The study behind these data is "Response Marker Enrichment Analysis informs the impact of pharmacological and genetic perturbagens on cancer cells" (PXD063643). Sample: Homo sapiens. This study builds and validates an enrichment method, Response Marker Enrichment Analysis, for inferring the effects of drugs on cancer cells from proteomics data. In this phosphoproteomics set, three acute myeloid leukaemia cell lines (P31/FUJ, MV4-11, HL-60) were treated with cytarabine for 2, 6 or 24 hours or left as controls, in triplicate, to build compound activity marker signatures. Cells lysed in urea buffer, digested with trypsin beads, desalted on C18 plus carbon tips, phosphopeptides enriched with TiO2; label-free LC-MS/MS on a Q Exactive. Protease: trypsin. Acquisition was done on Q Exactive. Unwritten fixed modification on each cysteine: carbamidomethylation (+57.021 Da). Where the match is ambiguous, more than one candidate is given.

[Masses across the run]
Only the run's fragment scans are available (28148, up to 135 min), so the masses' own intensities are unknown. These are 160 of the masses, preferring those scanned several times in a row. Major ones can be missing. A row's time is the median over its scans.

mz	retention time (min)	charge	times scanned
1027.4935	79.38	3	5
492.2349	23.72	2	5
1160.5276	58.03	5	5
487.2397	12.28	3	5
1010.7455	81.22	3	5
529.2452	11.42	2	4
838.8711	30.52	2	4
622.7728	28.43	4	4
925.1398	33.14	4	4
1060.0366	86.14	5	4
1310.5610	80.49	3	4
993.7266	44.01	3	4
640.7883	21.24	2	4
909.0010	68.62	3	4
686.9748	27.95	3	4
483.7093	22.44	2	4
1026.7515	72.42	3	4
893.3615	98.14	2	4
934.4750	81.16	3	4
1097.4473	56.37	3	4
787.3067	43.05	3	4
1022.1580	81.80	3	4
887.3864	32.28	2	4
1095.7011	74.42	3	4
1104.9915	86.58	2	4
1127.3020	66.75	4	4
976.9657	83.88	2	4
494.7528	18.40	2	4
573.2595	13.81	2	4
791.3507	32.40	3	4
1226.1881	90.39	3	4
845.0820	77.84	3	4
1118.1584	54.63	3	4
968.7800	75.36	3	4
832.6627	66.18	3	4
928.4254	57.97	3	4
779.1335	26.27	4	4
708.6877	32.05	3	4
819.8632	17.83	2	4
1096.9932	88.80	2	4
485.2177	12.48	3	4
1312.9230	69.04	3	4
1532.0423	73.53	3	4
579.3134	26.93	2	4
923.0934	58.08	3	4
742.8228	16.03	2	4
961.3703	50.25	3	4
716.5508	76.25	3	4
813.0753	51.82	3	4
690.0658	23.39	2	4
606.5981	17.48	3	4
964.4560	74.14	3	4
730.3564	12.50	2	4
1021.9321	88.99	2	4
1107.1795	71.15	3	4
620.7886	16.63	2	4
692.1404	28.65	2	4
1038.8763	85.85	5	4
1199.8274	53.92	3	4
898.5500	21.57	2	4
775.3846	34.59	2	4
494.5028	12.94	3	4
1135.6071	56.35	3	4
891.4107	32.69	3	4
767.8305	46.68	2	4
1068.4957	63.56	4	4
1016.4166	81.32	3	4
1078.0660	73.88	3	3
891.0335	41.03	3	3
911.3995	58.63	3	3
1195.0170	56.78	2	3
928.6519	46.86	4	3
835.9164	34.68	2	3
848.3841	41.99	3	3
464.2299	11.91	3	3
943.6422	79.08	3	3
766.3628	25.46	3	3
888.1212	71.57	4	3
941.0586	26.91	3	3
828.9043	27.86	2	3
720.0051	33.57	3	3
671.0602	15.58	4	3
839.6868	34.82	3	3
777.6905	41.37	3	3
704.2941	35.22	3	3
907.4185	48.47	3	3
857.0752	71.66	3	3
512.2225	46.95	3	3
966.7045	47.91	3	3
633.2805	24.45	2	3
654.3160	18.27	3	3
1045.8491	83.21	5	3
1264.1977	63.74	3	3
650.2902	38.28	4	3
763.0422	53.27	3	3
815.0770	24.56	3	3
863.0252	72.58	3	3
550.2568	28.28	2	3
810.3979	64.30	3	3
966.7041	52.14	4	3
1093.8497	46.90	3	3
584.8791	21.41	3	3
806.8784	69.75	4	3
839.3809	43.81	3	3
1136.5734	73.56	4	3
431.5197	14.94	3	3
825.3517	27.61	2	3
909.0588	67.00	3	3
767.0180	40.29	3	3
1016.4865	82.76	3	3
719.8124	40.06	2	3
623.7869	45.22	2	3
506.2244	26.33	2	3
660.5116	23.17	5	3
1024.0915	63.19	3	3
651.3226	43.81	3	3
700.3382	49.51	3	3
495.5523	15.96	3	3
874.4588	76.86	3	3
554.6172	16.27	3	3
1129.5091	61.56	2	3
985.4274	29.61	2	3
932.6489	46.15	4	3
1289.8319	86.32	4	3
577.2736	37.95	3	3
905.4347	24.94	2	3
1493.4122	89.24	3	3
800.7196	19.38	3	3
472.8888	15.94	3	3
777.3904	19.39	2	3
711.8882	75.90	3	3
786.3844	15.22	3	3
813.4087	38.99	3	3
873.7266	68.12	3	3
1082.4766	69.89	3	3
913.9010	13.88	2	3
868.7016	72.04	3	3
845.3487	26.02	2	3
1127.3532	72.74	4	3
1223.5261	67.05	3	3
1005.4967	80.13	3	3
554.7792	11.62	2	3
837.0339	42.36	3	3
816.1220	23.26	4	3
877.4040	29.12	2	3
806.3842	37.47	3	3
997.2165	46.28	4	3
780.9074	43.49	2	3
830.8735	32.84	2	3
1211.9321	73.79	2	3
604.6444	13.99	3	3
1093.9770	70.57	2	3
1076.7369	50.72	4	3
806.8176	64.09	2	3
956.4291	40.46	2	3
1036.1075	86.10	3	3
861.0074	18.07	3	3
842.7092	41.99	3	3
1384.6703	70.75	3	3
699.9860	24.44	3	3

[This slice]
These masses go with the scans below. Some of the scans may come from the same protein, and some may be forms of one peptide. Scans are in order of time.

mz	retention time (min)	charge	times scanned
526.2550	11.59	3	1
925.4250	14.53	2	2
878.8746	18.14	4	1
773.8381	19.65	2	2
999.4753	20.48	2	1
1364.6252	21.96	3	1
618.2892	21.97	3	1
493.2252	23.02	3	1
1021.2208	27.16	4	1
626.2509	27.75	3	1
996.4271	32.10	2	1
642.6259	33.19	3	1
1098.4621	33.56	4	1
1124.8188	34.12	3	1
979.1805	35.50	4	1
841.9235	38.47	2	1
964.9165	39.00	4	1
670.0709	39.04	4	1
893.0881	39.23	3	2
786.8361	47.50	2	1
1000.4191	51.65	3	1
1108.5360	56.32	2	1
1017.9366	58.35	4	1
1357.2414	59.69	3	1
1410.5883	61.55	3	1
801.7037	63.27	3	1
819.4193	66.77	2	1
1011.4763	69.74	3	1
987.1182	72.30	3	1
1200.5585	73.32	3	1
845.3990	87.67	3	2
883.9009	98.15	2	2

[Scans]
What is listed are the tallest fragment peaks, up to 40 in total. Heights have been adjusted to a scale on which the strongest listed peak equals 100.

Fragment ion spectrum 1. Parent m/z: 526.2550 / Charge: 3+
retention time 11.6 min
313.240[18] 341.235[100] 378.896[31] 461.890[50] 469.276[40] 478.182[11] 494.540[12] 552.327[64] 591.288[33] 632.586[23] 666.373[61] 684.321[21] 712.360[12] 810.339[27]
Annotated peaks:
- a3+, 313.240
- b3+, 341.235
- y4+, 469.276
- b5+, 552.327
- b6+, 666.373
- y7-H3PO4+, 712.360
- y7+, 810.339
Possible sequences: {"RALPNNTSSS(+79.97)PQPK": "toss-up, 45%", "RALPNNTS(+79.97)SSPQPK": "long shot, 30%", "RALPNNTSS(+79.97)SPQPK": "long shot, 10%"}

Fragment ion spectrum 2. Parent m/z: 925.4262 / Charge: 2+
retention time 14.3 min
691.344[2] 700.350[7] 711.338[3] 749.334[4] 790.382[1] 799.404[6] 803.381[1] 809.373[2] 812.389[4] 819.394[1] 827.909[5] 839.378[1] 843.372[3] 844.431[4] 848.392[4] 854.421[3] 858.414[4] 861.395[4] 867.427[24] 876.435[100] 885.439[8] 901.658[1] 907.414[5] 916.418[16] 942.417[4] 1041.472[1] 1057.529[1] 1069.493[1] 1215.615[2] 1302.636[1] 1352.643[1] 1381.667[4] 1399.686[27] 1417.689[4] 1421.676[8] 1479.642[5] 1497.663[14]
Annotated peaks:
- y15-H3PO4++, 700.350
- b16-H3PO4++, 711.338
- y15++, 749.334
- y17-H3PO4++, 799.404
- b18-H3PO4++, 803.381
- b9+, 809.373
- y18-H3PO4++, 827.909
- y17-H2O++, 839.378
- b18-H2O++, 843.372
- y9-H3PO4+, 844.431
- y17++, 848.392
- precursor-H3PO4++, 876.435
- precursor-H2O++, 916.418
- y9+, 942.417
- y10+, 1041.472
- y11-H3PO4+, 1057.529
- y13-H3PO4+, 1215.615
- y14-H3PO4+, 1302.636
- b15+, 1352.643
- y15-H3PO4+, 1399.686
- b16-H3PO4+, 1421.676
- y15-H2O+, 1479.642
- y15+, 1497.663
Possible sequences: {"PGPTPSGTNVGSSGRS(+79.97)PSK": "very likely, 90%"}

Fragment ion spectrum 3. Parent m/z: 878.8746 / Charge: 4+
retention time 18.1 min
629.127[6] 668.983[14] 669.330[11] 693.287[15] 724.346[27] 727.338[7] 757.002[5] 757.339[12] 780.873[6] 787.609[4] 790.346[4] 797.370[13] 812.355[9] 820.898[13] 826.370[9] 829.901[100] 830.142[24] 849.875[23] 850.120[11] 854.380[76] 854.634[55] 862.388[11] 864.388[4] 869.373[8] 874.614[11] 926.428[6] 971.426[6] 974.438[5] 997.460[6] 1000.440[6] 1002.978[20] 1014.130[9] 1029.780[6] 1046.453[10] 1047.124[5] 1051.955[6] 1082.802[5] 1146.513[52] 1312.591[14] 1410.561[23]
Annotated peaks:
- y6+, 693.287
- b8+, 727.338
- precursor-H3PO4++++, 854.380
- precursor-H3PO4++++ iso1, 854.634
- precursor-NH3++++, 874.614
- b20-H3PO4++, 1002.978
- y10+, 1146.513
- y12-H3PO4+, 1312.591
- y12+, 1410.561
Possible sequences: {"LGSASSSHGS(+79.97)IQESHKASRDPS(+79.97)PIQDGNEDMK": "long shot, 15%", "LGSASSSHGSIQES(+79.97)HKASRDPS(+79.97)PIQDGNEDMK": "long shot, 10%", "LGSASSSHGSIQESHKAS(+79.97)RDPS(+79.97)PIQDGNEDMK": "long shot, 10%", "LGSAS(+79.97)SSHGSIQESHKASRDPS(+79.97)PIQDGNEDMK": "long shot, 5%"}

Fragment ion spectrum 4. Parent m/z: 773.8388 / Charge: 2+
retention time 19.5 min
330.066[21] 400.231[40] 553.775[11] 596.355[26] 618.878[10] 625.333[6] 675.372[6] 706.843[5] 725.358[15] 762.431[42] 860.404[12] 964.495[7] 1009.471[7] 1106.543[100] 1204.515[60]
Annotated peaks:
- y3+, 400.231
- y10-H3PO4++, 553.775
- y5+, 596.355
- y7-H3PO4+, 762.431
- y7+, 860.404
- y9-H3PO4+, 1009.471
- y10-H3PO4+, 1106.543
- y10+, 1204.515
Possible sequences: {"SPASPSCPS(+79.97)PVPQR": "very likely, 90%"}

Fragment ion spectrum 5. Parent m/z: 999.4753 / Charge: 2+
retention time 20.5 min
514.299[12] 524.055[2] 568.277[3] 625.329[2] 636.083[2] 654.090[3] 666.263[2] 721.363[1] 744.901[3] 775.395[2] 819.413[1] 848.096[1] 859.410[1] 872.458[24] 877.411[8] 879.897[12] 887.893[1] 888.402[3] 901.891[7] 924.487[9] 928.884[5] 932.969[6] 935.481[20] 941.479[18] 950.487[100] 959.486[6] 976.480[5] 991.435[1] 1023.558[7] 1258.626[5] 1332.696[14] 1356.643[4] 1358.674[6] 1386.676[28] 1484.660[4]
Annotated peaks:
- y5+, 514.299
- b6-H3PO4+, 568.277
- y6-NH3+, 625.329
- b6+, 666.263
- y14++, 744.901
- y17++, 872.458
- b9-H3PO4+, 877.411
- y9+, 924.487
- precursor-H3PO4++, 950.487
- b10-H3PO4+, 976.480
- y10+, 1023.558
- b13-H3PO4+, 1258.626
- y13+, 1332.696
- b14-H3PO4+, 1386.676
- b14+, 1484.660
Possible sequences: {"SS(+79.97)PSARPPDVPGQQPQAAK": "likely, 70%", "S(+79.97)SPSARPPDVPGQQPQAAK": "long shot, 20%"}

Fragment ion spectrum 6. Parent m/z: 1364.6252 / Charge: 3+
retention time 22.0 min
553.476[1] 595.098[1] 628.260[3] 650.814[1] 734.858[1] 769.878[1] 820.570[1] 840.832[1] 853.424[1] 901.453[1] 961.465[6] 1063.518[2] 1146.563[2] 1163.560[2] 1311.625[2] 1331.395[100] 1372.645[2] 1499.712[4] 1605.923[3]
Annotated peaks:
- y12++, 650.814
- y14++, 734.858
- y9+, 961.465
- y11+, 1163.560
- b25-H3PO4++, 1311.625
- b13+, 1499.712
Possible sequences: {"TQSEESRPQSLQQPATSTTETPAS(+79.97)PAHTTPQTQSTSGR picked at isotope +1": "long shot, 35%", "TQSEESRPQSLQQPATSTTET(+79.97)PASPAHTTPQTQSTSGR picked at isotope +1": "long shot, 10%"}

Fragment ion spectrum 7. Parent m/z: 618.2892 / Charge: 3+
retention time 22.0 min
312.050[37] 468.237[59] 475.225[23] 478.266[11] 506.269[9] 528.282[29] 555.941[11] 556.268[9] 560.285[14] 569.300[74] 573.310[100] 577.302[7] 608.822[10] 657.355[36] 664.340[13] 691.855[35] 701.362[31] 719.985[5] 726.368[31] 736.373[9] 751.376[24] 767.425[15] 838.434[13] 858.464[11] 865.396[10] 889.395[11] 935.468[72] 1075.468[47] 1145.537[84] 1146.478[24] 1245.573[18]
Annotated peaks:
- y8++, 468.237
- y5-NH3+, 556.268
- y5+, 573.310
- y11++, 608.822
- y12++, 657.355
- y13-H3PO4++, 691.855
- y6+, 701.362
- y8+, 935.468
Possible sequences: {"TSPSS(+79.97)PAPLPHQEATPR": "toss-up, 55%", "TS(+79.97)PSSPAPLPHQEATPR": "long shot, 20%", "TSPS(+79.97)SPAPLPHQEATPR": "long shot, 5%"}

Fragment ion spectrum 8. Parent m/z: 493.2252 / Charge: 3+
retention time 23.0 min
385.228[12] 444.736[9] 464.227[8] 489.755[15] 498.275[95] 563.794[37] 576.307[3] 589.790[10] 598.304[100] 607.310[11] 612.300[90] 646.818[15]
Annotated peaks:
- y6++, 385.228
- y8-NH3++, 489.755
- y8++, 498.275
- y9++, 563.794
- y10-H3PO4++, 598.304
- y11-H3PO4++, 646.818
Possible sequences: {"SPS(+79.97)MPENLNRPR": "toss-up, 45%", "S(+79.97)PSMPENLNRPR": "toss-up, 45%"}

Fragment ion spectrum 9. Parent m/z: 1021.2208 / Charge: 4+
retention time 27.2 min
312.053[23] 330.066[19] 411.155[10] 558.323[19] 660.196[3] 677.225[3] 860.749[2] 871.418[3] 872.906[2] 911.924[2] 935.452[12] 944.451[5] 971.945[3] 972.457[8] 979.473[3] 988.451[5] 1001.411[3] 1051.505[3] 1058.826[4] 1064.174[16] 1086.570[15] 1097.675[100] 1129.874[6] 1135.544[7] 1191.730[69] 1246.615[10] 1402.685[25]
Annotated peaks: none made
Possible sequences: unknown

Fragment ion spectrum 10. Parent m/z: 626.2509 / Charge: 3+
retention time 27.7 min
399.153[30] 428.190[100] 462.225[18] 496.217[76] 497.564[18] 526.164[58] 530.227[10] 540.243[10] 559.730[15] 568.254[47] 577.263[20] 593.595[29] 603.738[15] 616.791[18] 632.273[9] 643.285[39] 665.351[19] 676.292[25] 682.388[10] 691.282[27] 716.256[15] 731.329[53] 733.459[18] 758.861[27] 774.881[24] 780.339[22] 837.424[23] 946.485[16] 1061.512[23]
Annotated peaks:
- b4-H3PO4+, 428.190
- y4+, 496.217
- b4+, 526.164
- precursor-H3PO4+++, 593.595
- y5+, 643.285
- y11++, 676.292
- b11++, 691.282
- y6+, 780.339
Possible sequences: {"RS(+79.97)SDPWSNSHFPHEN": "likely, 65%", "RSS(+79.97)DPWSNSHFPHEN": "long shot, 25%"}

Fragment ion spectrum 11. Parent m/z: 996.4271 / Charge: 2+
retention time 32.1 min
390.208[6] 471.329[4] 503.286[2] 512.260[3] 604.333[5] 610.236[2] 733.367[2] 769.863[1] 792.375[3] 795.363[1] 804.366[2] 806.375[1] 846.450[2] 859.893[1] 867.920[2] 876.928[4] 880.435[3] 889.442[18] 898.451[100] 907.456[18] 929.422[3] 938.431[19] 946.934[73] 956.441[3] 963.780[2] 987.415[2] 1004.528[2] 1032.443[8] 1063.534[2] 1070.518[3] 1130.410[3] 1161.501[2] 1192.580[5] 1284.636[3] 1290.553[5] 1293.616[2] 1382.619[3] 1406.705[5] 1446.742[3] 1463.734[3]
Annotated peaks:
- y5+, 503.286
- b5-H3PO4+, 512.260
- y6+, 604.333
- b5+, 610.236
- y7+, 733.367
- y14++, 769.863
- y15-H3PO4++, 804.366
- y8+, 846.450
- precursor-H2O++, 987.415
- y10+, 1004.528
- b11-H3PO4+, 1161.501
- y13-H3PO4+, 1284.636
- b12-H3PO4+, 1290.553
- y13+, 1382.619
Possible sequences: {"ASQS(+79.97)RPNS(+79.97)SALETLGGEK": "toss-up, 40%", "AS(+79.97)QSRPNS(+79.97)SALETLGGEK": "long shot, 35%", "ASQS(+79.97)RPNSS(+79.97)ALETLGGEK": "long shot, 5%", "AS(+79.97)QSRPNSS(+79.97)ALETLGGEK": "long shot, 5%"}

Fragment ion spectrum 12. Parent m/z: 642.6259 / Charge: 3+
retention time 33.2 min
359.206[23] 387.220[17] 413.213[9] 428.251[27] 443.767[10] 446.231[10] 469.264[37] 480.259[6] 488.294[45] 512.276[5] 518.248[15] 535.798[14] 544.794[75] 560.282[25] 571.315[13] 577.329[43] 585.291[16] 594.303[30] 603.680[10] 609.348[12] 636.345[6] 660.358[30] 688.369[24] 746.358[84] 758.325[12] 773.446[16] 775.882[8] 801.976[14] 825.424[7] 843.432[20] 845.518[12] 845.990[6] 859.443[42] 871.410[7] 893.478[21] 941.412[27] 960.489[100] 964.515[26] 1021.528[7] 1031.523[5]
Annotated peaks:
- y4+, 488.294
- y5-H3PO4+, 571.315
- y12-H3PO4++, 585.291
- y8-H3PO4+, 843.432
- y8+, 941.412
Possible sequences: {"ASIANSDGPTAGSQT(+79.97)PPFK": "toss-up, 55%", "ASIANSDGPTAGS(+79.97)QTPPFK": "long shot, 5%"}

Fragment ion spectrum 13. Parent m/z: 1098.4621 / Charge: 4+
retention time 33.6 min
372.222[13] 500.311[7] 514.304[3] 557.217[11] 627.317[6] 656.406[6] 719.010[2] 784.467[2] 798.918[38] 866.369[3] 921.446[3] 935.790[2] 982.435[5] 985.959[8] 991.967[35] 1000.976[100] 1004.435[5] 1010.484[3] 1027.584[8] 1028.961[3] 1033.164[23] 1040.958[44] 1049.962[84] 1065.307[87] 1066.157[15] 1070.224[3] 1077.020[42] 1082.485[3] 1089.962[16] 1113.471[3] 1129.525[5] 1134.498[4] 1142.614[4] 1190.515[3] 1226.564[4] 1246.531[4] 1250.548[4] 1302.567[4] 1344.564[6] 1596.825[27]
Annotated peaks:
- y3+, 372.222
- y4+, 500.311
- y10++, 514.304
- internal PSQED, 557.217
- y6+, 656.406
- y7+, 784.467
- y15++, 798.918
- y10+, 1027.584
- y20++, 1077.020
- y11+, 1142.614
- y15+, 1596.825
Possible sequences: {"EPGSGTESDTS(+79.97)PDFHNQENEPSQEDPEDLDGSVQGVKPQK": "long shot, 35%", "EPGS(+79.97)GTESDTSPDFHNQENEPSQEDPEDLDGSVQGVKPQK": "long shot, 10%", "EPGSGTES(+79.97)DTSPDFHNQENEPSQEDPEDLDGSVQGVKPQK": "long shot, 10%", "EPGSGT(+79.97)ESDTSPDFHNQENEPSQEDPEDLDGSVQGVKPQK": "long shot, 5%"}

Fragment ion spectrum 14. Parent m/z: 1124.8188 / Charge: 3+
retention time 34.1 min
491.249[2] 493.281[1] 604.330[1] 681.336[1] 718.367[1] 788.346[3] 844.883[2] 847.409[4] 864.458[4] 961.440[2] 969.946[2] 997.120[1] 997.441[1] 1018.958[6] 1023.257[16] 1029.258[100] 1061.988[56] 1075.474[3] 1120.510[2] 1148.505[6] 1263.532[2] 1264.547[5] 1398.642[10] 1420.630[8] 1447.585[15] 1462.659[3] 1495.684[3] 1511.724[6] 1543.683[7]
Annotated peaks:
- y4+, 491.249
- y5+, 604.330
- b7+, 681.336
- y6+, 718.367
- y14-H3PO4++, 788.346
- y15-H3PO4++, 844.883
- y7+, 847.409
- y10+, 1148.505
- y11+, 1263.532
- y13-H3PO4+, 1447.585
- y30-H3PO4++, 1543.683
Possible sequences: {"GMPPGLQGQSVSSGSSEIKS(+79.97)DDEGDENLQDTK": "very likely, 85%"}

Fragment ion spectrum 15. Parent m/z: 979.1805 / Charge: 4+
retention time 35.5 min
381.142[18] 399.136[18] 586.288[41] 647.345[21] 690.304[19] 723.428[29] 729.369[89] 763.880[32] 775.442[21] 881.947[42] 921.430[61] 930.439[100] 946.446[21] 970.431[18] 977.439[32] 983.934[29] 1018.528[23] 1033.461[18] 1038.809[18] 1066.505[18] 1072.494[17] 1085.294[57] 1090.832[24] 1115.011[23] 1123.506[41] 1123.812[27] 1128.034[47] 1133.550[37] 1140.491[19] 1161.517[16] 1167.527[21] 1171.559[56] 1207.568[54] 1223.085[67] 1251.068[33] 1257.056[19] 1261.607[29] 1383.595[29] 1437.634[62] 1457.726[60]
Annotated peaks: none made
Possible sequences: none found

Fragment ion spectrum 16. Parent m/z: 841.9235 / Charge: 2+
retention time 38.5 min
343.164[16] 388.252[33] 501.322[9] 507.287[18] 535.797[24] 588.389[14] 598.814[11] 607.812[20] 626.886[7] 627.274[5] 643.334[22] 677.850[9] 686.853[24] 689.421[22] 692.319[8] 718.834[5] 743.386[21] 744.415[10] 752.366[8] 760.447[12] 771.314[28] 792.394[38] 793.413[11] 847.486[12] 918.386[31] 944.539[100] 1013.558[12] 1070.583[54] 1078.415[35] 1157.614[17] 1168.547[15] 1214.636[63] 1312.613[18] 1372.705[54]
Annotated peaks:
- y3+, 388.252
- y10-H3PO4++, 507.287
- y11-H3PO4++, 535.797
- y13-H3PO4++, 607.812
- y14-H3PO4++, 643.334
- y15-H3PO4++, 686.853
- y6+, 689.421
- y14++, 692.319
- y16-H3PO4++, 743.386
- y7+, 760.447
- y16++, 792.394
- y8+, 847.486
- y9+, 944.539
- y10-H3PO4+, 1013.558
- y11-H3PO4+, 1070.583
- y12-H3PO4+, 1157.614
- y11+, 1168.547
- y13-H3PO4+, 1214.636
- y13+, 1312.613
- y15-H3PO4+, 1372.705
Possible sequences: {"VLSAGSGS(+79.97)PSATSILQK": "near certain, 99%"}

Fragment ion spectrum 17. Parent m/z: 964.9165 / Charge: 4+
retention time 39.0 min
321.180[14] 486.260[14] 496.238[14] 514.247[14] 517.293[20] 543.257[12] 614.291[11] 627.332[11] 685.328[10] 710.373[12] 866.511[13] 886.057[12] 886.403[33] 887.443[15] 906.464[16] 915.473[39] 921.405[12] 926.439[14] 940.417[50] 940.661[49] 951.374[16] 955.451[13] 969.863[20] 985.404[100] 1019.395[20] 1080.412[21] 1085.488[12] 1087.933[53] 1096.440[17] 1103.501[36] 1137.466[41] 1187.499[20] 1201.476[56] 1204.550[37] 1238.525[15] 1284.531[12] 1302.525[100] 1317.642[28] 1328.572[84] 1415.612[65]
Annotated peaks:
- b4+, 543.257
- b5+, 614.291
- b6+, 685.328
- precursor-H3PO4++++, 940.417
- precursor-H3PO4++++ iso1, 940.661
- y7+, 951.374
- y15-H3PO4++, 969.863
- y16-H3PO4++, 1019.395
- y8+, 1080.412
- b10-H2O+, 1085.488
- y17-H3PO4++, 1087.933
- b10+, 1103.501
- y18-H3PO4++, 1137.466
- b21-H2O++, 1187.499
- y22-H3PO4++, 1328.572
Possible sequences: {"YELHAATDTTPSVVVHVCES(+79.97)DQEKEEEEEMER": "very likely, 90%"}

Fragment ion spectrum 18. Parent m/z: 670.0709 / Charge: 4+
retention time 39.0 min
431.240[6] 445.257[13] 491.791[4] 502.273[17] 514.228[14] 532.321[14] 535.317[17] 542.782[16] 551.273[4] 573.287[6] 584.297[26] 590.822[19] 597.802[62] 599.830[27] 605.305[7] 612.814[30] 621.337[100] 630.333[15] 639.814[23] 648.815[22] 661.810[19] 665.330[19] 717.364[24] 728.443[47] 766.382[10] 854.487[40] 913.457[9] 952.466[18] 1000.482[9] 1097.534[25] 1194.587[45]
Annotated peaks:
- y3+, 431.240
- y4+, 502.273
- y10++, 597.802
- b6+, 605.305
- y5+, 665.330
- y6+, 766.382
- y7+, 913.457
- y8+, 1000.482
- y9+, 1097.534
- y10+, 1194.587
Possible sequences: {"LGHPEALSAGTGS(+79.97)PQPPSFTYAQQR": "toss-up, 55%", "LGHPEALS(+79.97)AGTGSPQPPSFTYAQQR": "long shot, 25%", "LGHPEALSAGT(+79.97)GSPQPPSFTYAQQR": "long shot, 10%"}

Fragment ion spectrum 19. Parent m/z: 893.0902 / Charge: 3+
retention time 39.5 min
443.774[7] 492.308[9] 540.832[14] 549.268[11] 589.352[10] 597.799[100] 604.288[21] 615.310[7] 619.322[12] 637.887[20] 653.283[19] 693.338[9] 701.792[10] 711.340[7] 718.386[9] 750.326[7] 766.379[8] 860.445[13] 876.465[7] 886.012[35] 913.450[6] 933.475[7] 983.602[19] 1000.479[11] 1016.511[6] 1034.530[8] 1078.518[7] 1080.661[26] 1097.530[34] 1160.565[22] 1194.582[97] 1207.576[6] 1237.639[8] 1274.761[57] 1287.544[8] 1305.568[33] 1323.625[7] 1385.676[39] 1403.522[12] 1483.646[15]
Annotated peaks:
- y9++, 549.268
- y10++, 597.799
- b15-H3PO4++, 693.338
- b7+, 718.386
- y6+, 766.379
- b9+, 876.465
- y7+, 913.450
- b10+, 933.475
- y8+, 1000.479
- b11-H2O+, 1016.511
- b11+, 1034.530
- y9+, 1097.530
- b13-H3PO4+, 1160.565
- y10+, 1194.582
- b15-H3PO4+, 1385.676
- b15+, 1483.646
Possible sequences: {"LGHPEALSAGTGS(+79.97)PQPPSFTYAQQR": "very likely, 85%"}

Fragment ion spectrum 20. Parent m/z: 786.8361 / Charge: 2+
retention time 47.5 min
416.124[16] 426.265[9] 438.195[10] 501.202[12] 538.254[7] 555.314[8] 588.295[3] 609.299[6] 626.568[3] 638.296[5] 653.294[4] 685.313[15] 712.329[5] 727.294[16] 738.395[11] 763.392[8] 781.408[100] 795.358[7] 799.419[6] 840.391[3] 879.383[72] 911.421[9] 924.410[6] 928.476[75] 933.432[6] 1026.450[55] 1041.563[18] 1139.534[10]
Annotated peaks:
- b4-H2O+, 416.124
- y4-H3PO4+, 426.265
- y5-H3PO4+, 555.314
- y5+, 653.294
- y7-H3PO4+, 781.408
- y7+, 879.383
- y8-H3PO4+, 928.476
- y8+, 1026.450
- y9-H3PO4+, 1041.563
- y9+, 1139.534
Possible sequences: {"EGSCIFPEELS(+79.97)PK": "very likely, 90%"}

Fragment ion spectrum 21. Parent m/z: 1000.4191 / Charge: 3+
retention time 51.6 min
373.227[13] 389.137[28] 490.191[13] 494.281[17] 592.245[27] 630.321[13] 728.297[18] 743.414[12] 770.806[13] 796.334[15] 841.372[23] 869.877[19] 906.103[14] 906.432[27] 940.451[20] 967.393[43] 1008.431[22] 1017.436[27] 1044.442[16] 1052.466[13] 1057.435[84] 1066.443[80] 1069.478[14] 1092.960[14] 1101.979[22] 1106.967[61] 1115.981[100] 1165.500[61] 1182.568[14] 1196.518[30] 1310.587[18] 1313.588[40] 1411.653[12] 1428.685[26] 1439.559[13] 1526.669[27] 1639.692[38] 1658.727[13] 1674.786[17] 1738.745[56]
Annotated peaks:
- y6-H3PO4+, 630.321
- y6+, 728.297
- y7-H3PO4+, 743.414
- y7+, 841.372
- y8+, 940.451
- y9-NH3+, 1052.466
- y9+, 1069.478
- y10+, 1182.568
- y12+, 1411.653
- y13-H3PO4+, 1428.685
- y13+, 1526.669
- y14-H2O+, 1639.692
Possible sequences: {"S(+79.97)TEEVDMKNINMDNDLEVLTSS(+79.97)PTR picked at isotope +1": "toss-up, 50%", "S(+79.97)TEEVDMKNINMDNDLEVLTS(+79.97)SPTR picked at isotope +1": "long shot, 10%", "ST(+79.97)EEVDMKNINMDNDLEVLTSS(+79.97)PTR picked at isotope +1": "long shot, 10%", "S(+79.97)TEEVDMKNINMDNDLEVLTSSPT(+79.97)R picked at isotope +1": "long shot, 5%"}

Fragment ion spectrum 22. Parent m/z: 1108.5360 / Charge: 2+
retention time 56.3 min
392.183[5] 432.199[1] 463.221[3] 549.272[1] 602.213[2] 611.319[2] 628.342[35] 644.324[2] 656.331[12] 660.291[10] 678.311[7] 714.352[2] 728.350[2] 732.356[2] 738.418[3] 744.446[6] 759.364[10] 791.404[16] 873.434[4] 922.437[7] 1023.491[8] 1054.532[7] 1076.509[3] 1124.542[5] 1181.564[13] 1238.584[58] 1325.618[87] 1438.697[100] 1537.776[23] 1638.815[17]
Annotated peaks:
- b3+, 392.183
- b4+, 463.221
- y6-NH3+, 611.319
- y6+, 628.342
- b6+, 678.311
- b7-H2O+, 759.364
- y7+, 791.404
- b8-NH3+, 873.434
- y8+, 922.437
- y9+, 1023.491
- y10+, 1124.542
- y11+, 1181.564
- y12+, 1238.584
- y13+, 1325.618
- y14+, 1438.697
- y15+, 1537.776
- y16+, 1638.815
Possible sequences: {"DLYANTVLSGGTTMYPGIADR picked at isotope +1": "very likely, 90%"}

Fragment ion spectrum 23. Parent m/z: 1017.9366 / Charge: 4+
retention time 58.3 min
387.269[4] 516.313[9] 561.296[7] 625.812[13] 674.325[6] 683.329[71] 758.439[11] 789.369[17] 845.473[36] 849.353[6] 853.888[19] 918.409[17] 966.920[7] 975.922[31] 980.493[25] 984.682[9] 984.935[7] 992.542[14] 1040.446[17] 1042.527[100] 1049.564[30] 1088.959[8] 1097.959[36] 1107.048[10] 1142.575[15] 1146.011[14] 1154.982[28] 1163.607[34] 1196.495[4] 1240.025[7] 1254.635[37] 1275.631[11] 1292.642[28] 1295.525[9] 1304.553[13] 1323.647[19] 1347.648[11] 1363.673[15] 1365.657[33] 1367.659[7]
Annotated peaks:
- y3+, 387.269
- y4+, 516.313
- b9++, 561.296
- b10++, 625.812
- b11-H2O++, 674.325
- b11++, 683.329
- y6+, 758.439
- b13++, 789.369
- y7+, 845.473
- b14++, 853.888
- b15++, 918.409
- b16-H2O++, 966.920
- b16++, 975.922
- y8+, 992.542
- b17++, 1040.446
- y9+, 1049.564
- b18-H2O++, 1088.959
- b18++, 1097.959
- b19++, 1154.982
- y10+, 1163.607
- b20-H3PO4++, 1196.495
- b21-H3PO4++, 1240.025
- y11-NH3+, 1275.631
- y11+, 1292.642
- y22-NH3++, 1295.525
- b22-H3PO4++, 1304.553
- b11-H2O+, 1347.648
- y12+, 1363.673
- b11+, 1365.657
Possible sequences: {"RPWRPEEAVEDPDEEDEDNT(+79.97)SEAENGFSLEEVLR": "toss-up, 55%", "RPWRPEEAVEDPDEEDEDNTS(+79.97)EAENGFSLEEVLR": "toss-up, 40%"}

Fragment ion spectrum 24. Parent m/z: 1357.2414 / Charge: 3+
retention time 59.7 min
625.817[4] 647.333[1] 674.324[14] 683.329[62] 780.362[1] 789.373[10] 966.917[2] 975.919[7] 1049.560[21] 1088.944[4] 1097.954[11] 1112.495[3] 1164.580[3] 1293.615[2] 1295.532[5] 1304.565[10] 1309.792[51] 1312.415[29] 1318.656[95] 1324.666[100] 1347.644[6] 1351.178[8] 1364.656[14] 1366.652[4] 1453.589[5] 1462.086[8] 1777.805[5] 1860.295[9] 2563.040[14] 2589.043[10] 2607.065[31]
Annotated peaks:
- b10++, 625.817
- y11++, 647.333
- b11-H2O++, 674.324
- b11++, 683.329
- b13-H2O++, 780.362
- b13++, 789.373
- b16-H2O++, 966.917
- b16++, 975.919
- y9+, 1049.560
- b18-H2O++, 1088.944
- b18++, 1097.954
- y10+, 1164.580
- y11+, 1293.615
- b22-H3PO4++, 1304.565
- b11-H2O+, 1347.644
- y12+, 1364.656
- b24++, 1453.589
- b25-H3PO4++, 1462.086
- y16-H3PO4+, 1777.805
- y23-H3PO4+, 2607.065
Possible sequences: {"RPWRPEEAVEDPDEEDEDNT(+79.97)SEAEN(+0.98)GFSLEEVLR": "very likely, 90%"}

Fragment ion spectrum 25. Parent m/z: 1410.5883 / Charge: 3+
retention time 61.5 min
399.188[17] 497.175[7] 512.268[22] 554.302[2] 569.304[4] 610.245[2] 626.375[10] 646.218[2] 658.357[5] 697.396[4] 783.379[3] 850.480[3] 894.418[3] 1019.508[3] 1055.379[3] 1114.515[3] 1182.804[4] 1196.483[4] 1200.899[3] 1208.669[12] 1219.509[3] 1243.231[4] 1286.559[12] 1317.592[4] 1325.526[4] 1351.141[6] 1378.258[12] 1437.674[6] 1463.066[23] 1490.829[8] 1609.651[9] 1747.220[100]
Annotated peaks: none made
Possible sequences: not identified

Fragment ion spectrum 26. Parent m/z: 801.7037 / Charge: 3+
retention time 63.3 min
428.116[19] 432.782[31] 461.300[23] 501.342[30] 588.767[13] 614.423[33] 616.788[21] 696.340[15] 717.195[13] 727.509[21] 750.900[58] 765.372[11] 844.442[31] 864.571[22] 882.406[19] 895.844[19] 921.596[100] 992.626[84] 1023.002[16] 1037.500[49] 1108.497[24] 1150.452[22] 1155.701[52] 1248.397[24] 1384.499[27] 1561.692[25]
Annotated peaks:
- b3+, 428.116
- y7++, 432.782
- y8++, 461.300
- y4+, 501.342
- y5+, 614.423
- b5+, 717.195
- y6+, 727.509
- y13++, 750.900
- y7+, 864.571
- y8+, 921.596
- y9+, 992.626
- y18-H3PO4++, 1023.002
- b10-H3PO4+, 1150.452
- y10+, 1155.701
- b10+, 1248.397
Possible sequences: {"YPS(+79.97)CESVTDEYAGHLIQILK": "likely, 70%", "YPSCES(+79.97)VTDEYAGHLIQILK": "long shot, 15%", "Y(+79.97)PSCESVTDEYAGHLIQILK": "long shot, 10%"}

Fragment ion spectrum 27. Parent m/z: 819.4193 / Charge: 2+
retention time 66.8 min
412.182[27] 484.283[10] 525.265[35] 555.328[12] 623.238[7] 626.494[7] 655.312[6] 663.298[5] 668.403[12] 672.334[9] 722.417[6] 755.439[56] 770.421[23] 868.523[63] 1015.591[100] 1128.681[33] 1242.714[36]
Annotated peaks:
- b4-H3PO4+, 412.182
- y4+, 484.283
- b5-H3PO4+, 525.265
- y5+, 555.328
- b5+, 623.238
- y6+, 668.403
- b6-H3PO4+, 672.334
- y7+, 755.439
- precursor-H3PO4++, 770.421
- y8+, 868.523
- y9+, 1015.591
- y10+, 1128.681
- y11+, 1242.714
Possible sequences: {"S(+79.97)VENLFLSLATHVK": "near certain, 99%"}

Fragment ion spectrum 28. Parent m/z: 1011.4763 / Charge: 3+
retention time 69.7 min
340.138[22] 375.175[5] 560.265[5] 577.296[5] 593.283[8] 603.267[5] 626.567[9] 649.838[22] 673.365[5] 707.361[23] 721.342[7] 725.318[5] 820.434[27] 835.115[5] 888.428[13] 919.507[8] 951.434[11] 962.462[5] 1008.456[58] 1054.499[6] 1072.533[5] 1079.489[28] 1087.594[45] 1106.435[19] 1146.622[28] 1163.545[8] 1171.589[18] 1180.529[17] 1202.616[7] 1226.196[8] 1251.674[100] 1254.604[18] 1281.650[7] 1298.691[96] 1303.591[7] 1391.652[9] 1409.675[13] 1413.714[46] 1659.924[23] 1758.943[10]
Annotated peaks:
- y11++, 649.838
- y5+, 673.365
- y6+, 820.434
- y7+, 919.507
- y19++, 1054.499
- y9+, 1087.594
- y11-NH3+, 1281.650
- y11+, 1298.691
Possible sequences: {"CVPAPGAGASGGTS(+79.97)PSATQPNPAVFIFEHK": "long shot, 35%", "CVPAPGAGASGGTSPS(+79.97)ATQPNPAVFIFEHK": "long shot, 15%", "CVPAPGAGASGGT(+79.97)SPSATQPNPAVFIFEHK": "long shot, 5%"}

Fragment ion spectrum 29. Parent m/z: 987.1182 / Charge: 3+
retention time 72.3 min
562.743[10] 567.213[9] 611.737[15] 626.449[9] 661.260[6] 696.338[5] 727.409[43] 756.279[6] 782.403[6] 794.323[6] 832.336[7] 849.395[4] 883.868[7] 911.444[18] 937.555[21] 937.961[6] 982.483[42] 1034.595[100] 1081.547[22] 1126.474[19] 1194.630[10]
Annotated peaks:
- b10-H3PO4++, 562.743
- b9-H2O++, 567.213
- b10++, 611.737
- b11++, 661.260
- b6-H3PO4+, 756.279
- y6+, 782.403
- y7+, 911.444
- y8+, 982.483
- y9+, 1081.547
- y10+, 1194.630
Possible sequences: {"RHS(+79.97)PES(+79.97)PSIAVVESELVAEYITTER": "likely, 80%", "RHS(+79.97)PESPS(+79.97)IAVVESELVAEYITTER": "long shot, 5%"}

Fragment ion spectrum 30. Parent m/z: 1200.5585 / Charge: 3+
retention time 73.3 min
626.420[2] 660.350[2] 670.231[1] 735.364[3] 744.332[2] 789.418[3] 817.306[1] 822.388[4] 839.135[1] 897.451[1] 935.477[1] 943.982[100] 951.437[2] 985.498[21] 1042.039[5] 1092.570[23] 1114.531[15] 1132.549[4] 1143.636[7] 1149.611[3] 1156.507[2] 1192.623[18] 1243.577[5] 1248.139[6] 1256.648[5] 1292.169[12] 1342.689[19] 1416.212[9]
Annotated peaks:
- b5+, 670.231
- internal PPDRYD, 744.332
- y13++, 789.418
- b6+, 817.306
- y16-NH3++, 935.477
- y16++, 943.982
- y17-H3PO4++, 985.498
- y18-H3PO4++, 1042.039
- y19-H3PO4++, 1092.570
- y19-H2O++, 1132.549
- y10+, 1143.636
- y21-H3PO4++, 1192.623
- y22-H3PO4++, 1256.648
- y23-H3PO4++, 1292.169
- y24-H3PO4++, 1342.689
Possible sequences: {"YFDDEFTAQSITIT(+79.97)PPDRYDSLGLLELDQR picked at isotope +1": "very likely, 90%"}

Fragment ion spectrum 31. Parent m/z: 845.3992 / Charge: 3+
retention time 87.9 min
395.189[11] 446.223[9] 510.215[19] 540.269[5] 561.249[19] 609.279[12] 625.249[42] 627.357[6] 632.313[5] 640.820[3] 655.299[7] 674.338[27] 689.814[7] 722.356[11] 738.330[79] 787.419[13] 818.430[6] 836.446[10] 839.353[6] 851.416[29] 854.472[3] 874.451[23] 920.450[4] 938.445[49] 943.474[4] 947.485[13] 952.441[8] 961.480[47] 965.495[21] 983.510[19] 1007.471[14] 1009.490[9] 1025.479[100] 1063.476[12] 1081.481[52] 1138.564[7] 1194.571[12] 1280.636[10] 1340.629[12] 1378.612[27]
Annotated peaks:
- y3+, 395.189
- y4-CH4SO+, 446.223
- y4+, 510.215
- y5-CH4SO+, 561.249
- y5+, 625.249
- b11++, 655.299
- y6-CH4SO+, 674.338
- b12-H2O++, 689.814
- y6+, 738.330
- y7-CH4SO+, 787.419
- b7+, 839.353
- y7+, 851.416
- b8-H3PO4+, 854.472
- y8-CH4SO+, 874.451
- y8-H2O+, 920.450
- y8+, 938.445
- b8+, 952.441
- y9-CH4SO+, 961.480
- b9-H3PO4+, 983.510
- y9-H2O+, 1007.471
- y9+, 1025.479
- b9-H2O+, 1063.476
- b9+, 1081.481
- y10+, 1138.564
- b10+, 1194.571
- y12+, 1340.629
- b12-H2O+, 1378.612
Possible sequences: {"EKVS(+79.97)SIDLEIDSLSSLLDDM(+15.99)TK": "toss-up, 55%", "EKVSS(+79.97)IDLEIDSLSSLLDDM(+15.99)TK": "toss-up, 40%"}

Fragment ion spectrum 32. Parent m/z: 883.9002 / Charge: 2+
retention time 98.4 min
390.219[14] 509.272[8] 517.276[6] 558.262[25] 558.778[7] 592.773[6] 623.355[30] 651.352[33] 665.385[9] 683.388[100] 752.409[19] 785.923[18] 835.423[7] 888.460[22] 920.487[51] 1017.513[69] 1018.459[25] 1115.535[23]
Annotated peaks:
- y3+, 390.219
- y10-H3PO4++, 509.272
- y10++, 558.262
- y11-H3PO4++, 592.773
- b6-H3PO4+, 651.352
- y6+, 683.388
- y7-H3PO4+, 752.409
- y9-H3PO4+, 920.487
- y9+, 1018.459
- y10+, 1115.535
Possible sequences: {"(-17.03)-QFLIS(+79.97)PPAS(+79.97)PPVGWK": "very likely, 90%"}

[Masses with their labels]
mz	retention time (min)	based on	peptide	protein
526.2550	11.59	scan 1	RALPNNTSSS(+79.97)PQPK (site uncertain)	TP53
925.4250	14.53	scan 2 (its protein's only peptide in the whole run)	PGPTPSGTNVGSSGRS(+79.97)PSK	SEC61B (rests on one peptide)
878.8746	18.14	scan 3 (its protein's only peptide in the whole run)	LGSASSSHGS(+79.97)IQESHKASRDPS(+79.97)PIQDGNEDMK (only a guess)	CAMK4, if the peptide is right (rests on one peptide)
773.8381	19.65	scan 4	SPASPSCPS(+79.97)PVPQR	TBKBP1
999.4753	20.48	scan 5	SS(+79.97)PSARPPDVPGQQPQAAK (site uncertain)	ZFP91
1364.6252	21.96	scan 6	TQSEESRPQSLQQPATSTTETPAS(+79.97)PAHTTPQTQSTSGR picked at isotope +1 (only a guess)	ATF2, if the peptide is right
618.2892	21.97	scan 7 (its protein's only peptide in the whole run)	TSPSS(+79.97)PAPLPHQEATPR (site uncertain)	SLC4A2 (rests on one peptide)
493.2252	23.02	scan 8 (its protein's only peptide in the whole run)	SPS(+79.97)MPENLNRPR (site uncertain)	CDC25C (rests on one peptide)
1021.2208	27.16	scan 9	not assigned	-
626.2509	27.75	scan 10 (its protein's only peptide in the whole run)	RS(+79.97)SDPWSNSHFPHEN (site uncertain)	TMEM131 (rests on one peptide)
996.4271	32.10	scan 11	ASQS(+79.97)RPNS(+79.97)SALETLGGEK (site uncertain)	STK10
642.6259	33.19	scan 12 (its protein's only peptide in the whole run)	ASIANSDGPTAGSQT(+79.97)PPFK (uncertain)	PHACTR2, if the peptide is right (rests on one peptide)
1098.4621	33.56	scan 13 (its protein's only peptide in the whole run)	EPGSGTESDTS(+79.97)PDFHNQENEPSQEDPEDLDGSVQGVKPQK (only a guess)	MEAF6, if the peptide is right (rests on one peptide)
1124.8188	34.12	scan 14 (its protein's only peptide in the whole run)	GMPPGLQGQSVSSGSSEIKS(+79.97)DDEGDENLQDTK	TCF4 (rests on one peptide)
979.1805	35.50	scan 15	not assigned	-
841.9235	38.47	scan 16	VLSAGSGS(+79.97)PSATSILQK	SYNRG
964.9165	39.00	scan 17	YELHAATDTTPSVVVHVCES(+79.97)DQEKEEEEEMER	RCAN1
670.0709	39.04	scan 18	LGHPEALSAGTGS(+79.97)PQPPSFTYAQQR (site uncertain)	ZYX
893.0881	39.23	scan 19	LGHPEALSAGTGS(+79.97)PQPPSFTYAQQR	ZYX
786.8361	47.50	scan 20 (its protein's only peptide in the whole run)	EGSCIFPEELS(+79.97)PK	PALB2 (rests on one peptide)
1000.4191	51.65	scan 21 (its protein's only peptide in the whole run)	S(+79.97)TEEVDMKNINMDNDLEVLTSS(+79.97)PTR picked at isotope +1 (only a guess)	USP16, if the peptide is right (rests on one peptide)
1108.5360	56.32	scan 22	DLYANTVLSGGTTMYPGIADR picked at isotope +1	ACTG1 (or a close relative)
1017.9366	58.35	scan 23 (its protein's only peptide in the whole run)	RPWRPEEAVEDPDEEDEDNT(+79.97)SEAENGFSLEEVLR (site uncertain)	CEBPZ (rests on one peptide)
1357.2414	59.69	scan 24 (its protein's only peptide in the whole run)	RPWRPEEAVEDPDEEDEDNT(+79.97)SEAEN(+0.98)GFSLEEVLR	CEBPZ (rests on one peptide)
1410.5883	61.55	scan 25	not assigned	-
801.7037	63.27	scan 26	YPS(+79.97)CESVTDEYAGHLIQILK (site uncertain)	AKAP11
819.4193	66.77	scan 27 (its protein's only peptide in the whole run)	S(+79.97)VENLFLSLATHVK	SYTL3 (rests on one peptide)
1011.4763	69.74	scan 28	CVPAPGAGASGGTS(+79.97)PSATQPNPAVFIFEHK (only a guess)	TBC1D4, if the peptide is right
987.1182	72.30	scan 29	RHS(+79.97)PES(+79.97)PSIAVVESELVAEYITTER (site uncertain)	EMSY
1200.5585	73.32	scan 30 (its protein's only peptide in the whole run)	YFDDEFTAQSITIT(+79.97)PPDRYDSLGLLELDQR picked at isotope +1	AKT2 (rests on one peptide)
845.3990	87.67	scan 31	EKVS(+79.97)SIDLEIDSLSSLLDDM(+15.99)TK (site uncertain)	ZYX
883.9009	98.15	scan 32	(-17.03)-QFLIS(+79.97)PPAS(+79.97)PPVGWK	RCAN1 (or a close relative)

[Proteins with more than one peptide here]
- Scans 17 and 32: 2 peptides of Calcipressin-1 (RCAN1, P53805). These scans cover residues 159-173 and 199-230 of its 252 residues. 1 of the peptides could also come from a close relative.
- Scans 18, 19 and 31: 2 peptides of Zyxin (ZYX, Q15942). These scans cover residues 139-160 and 296-320 of its 572 residues.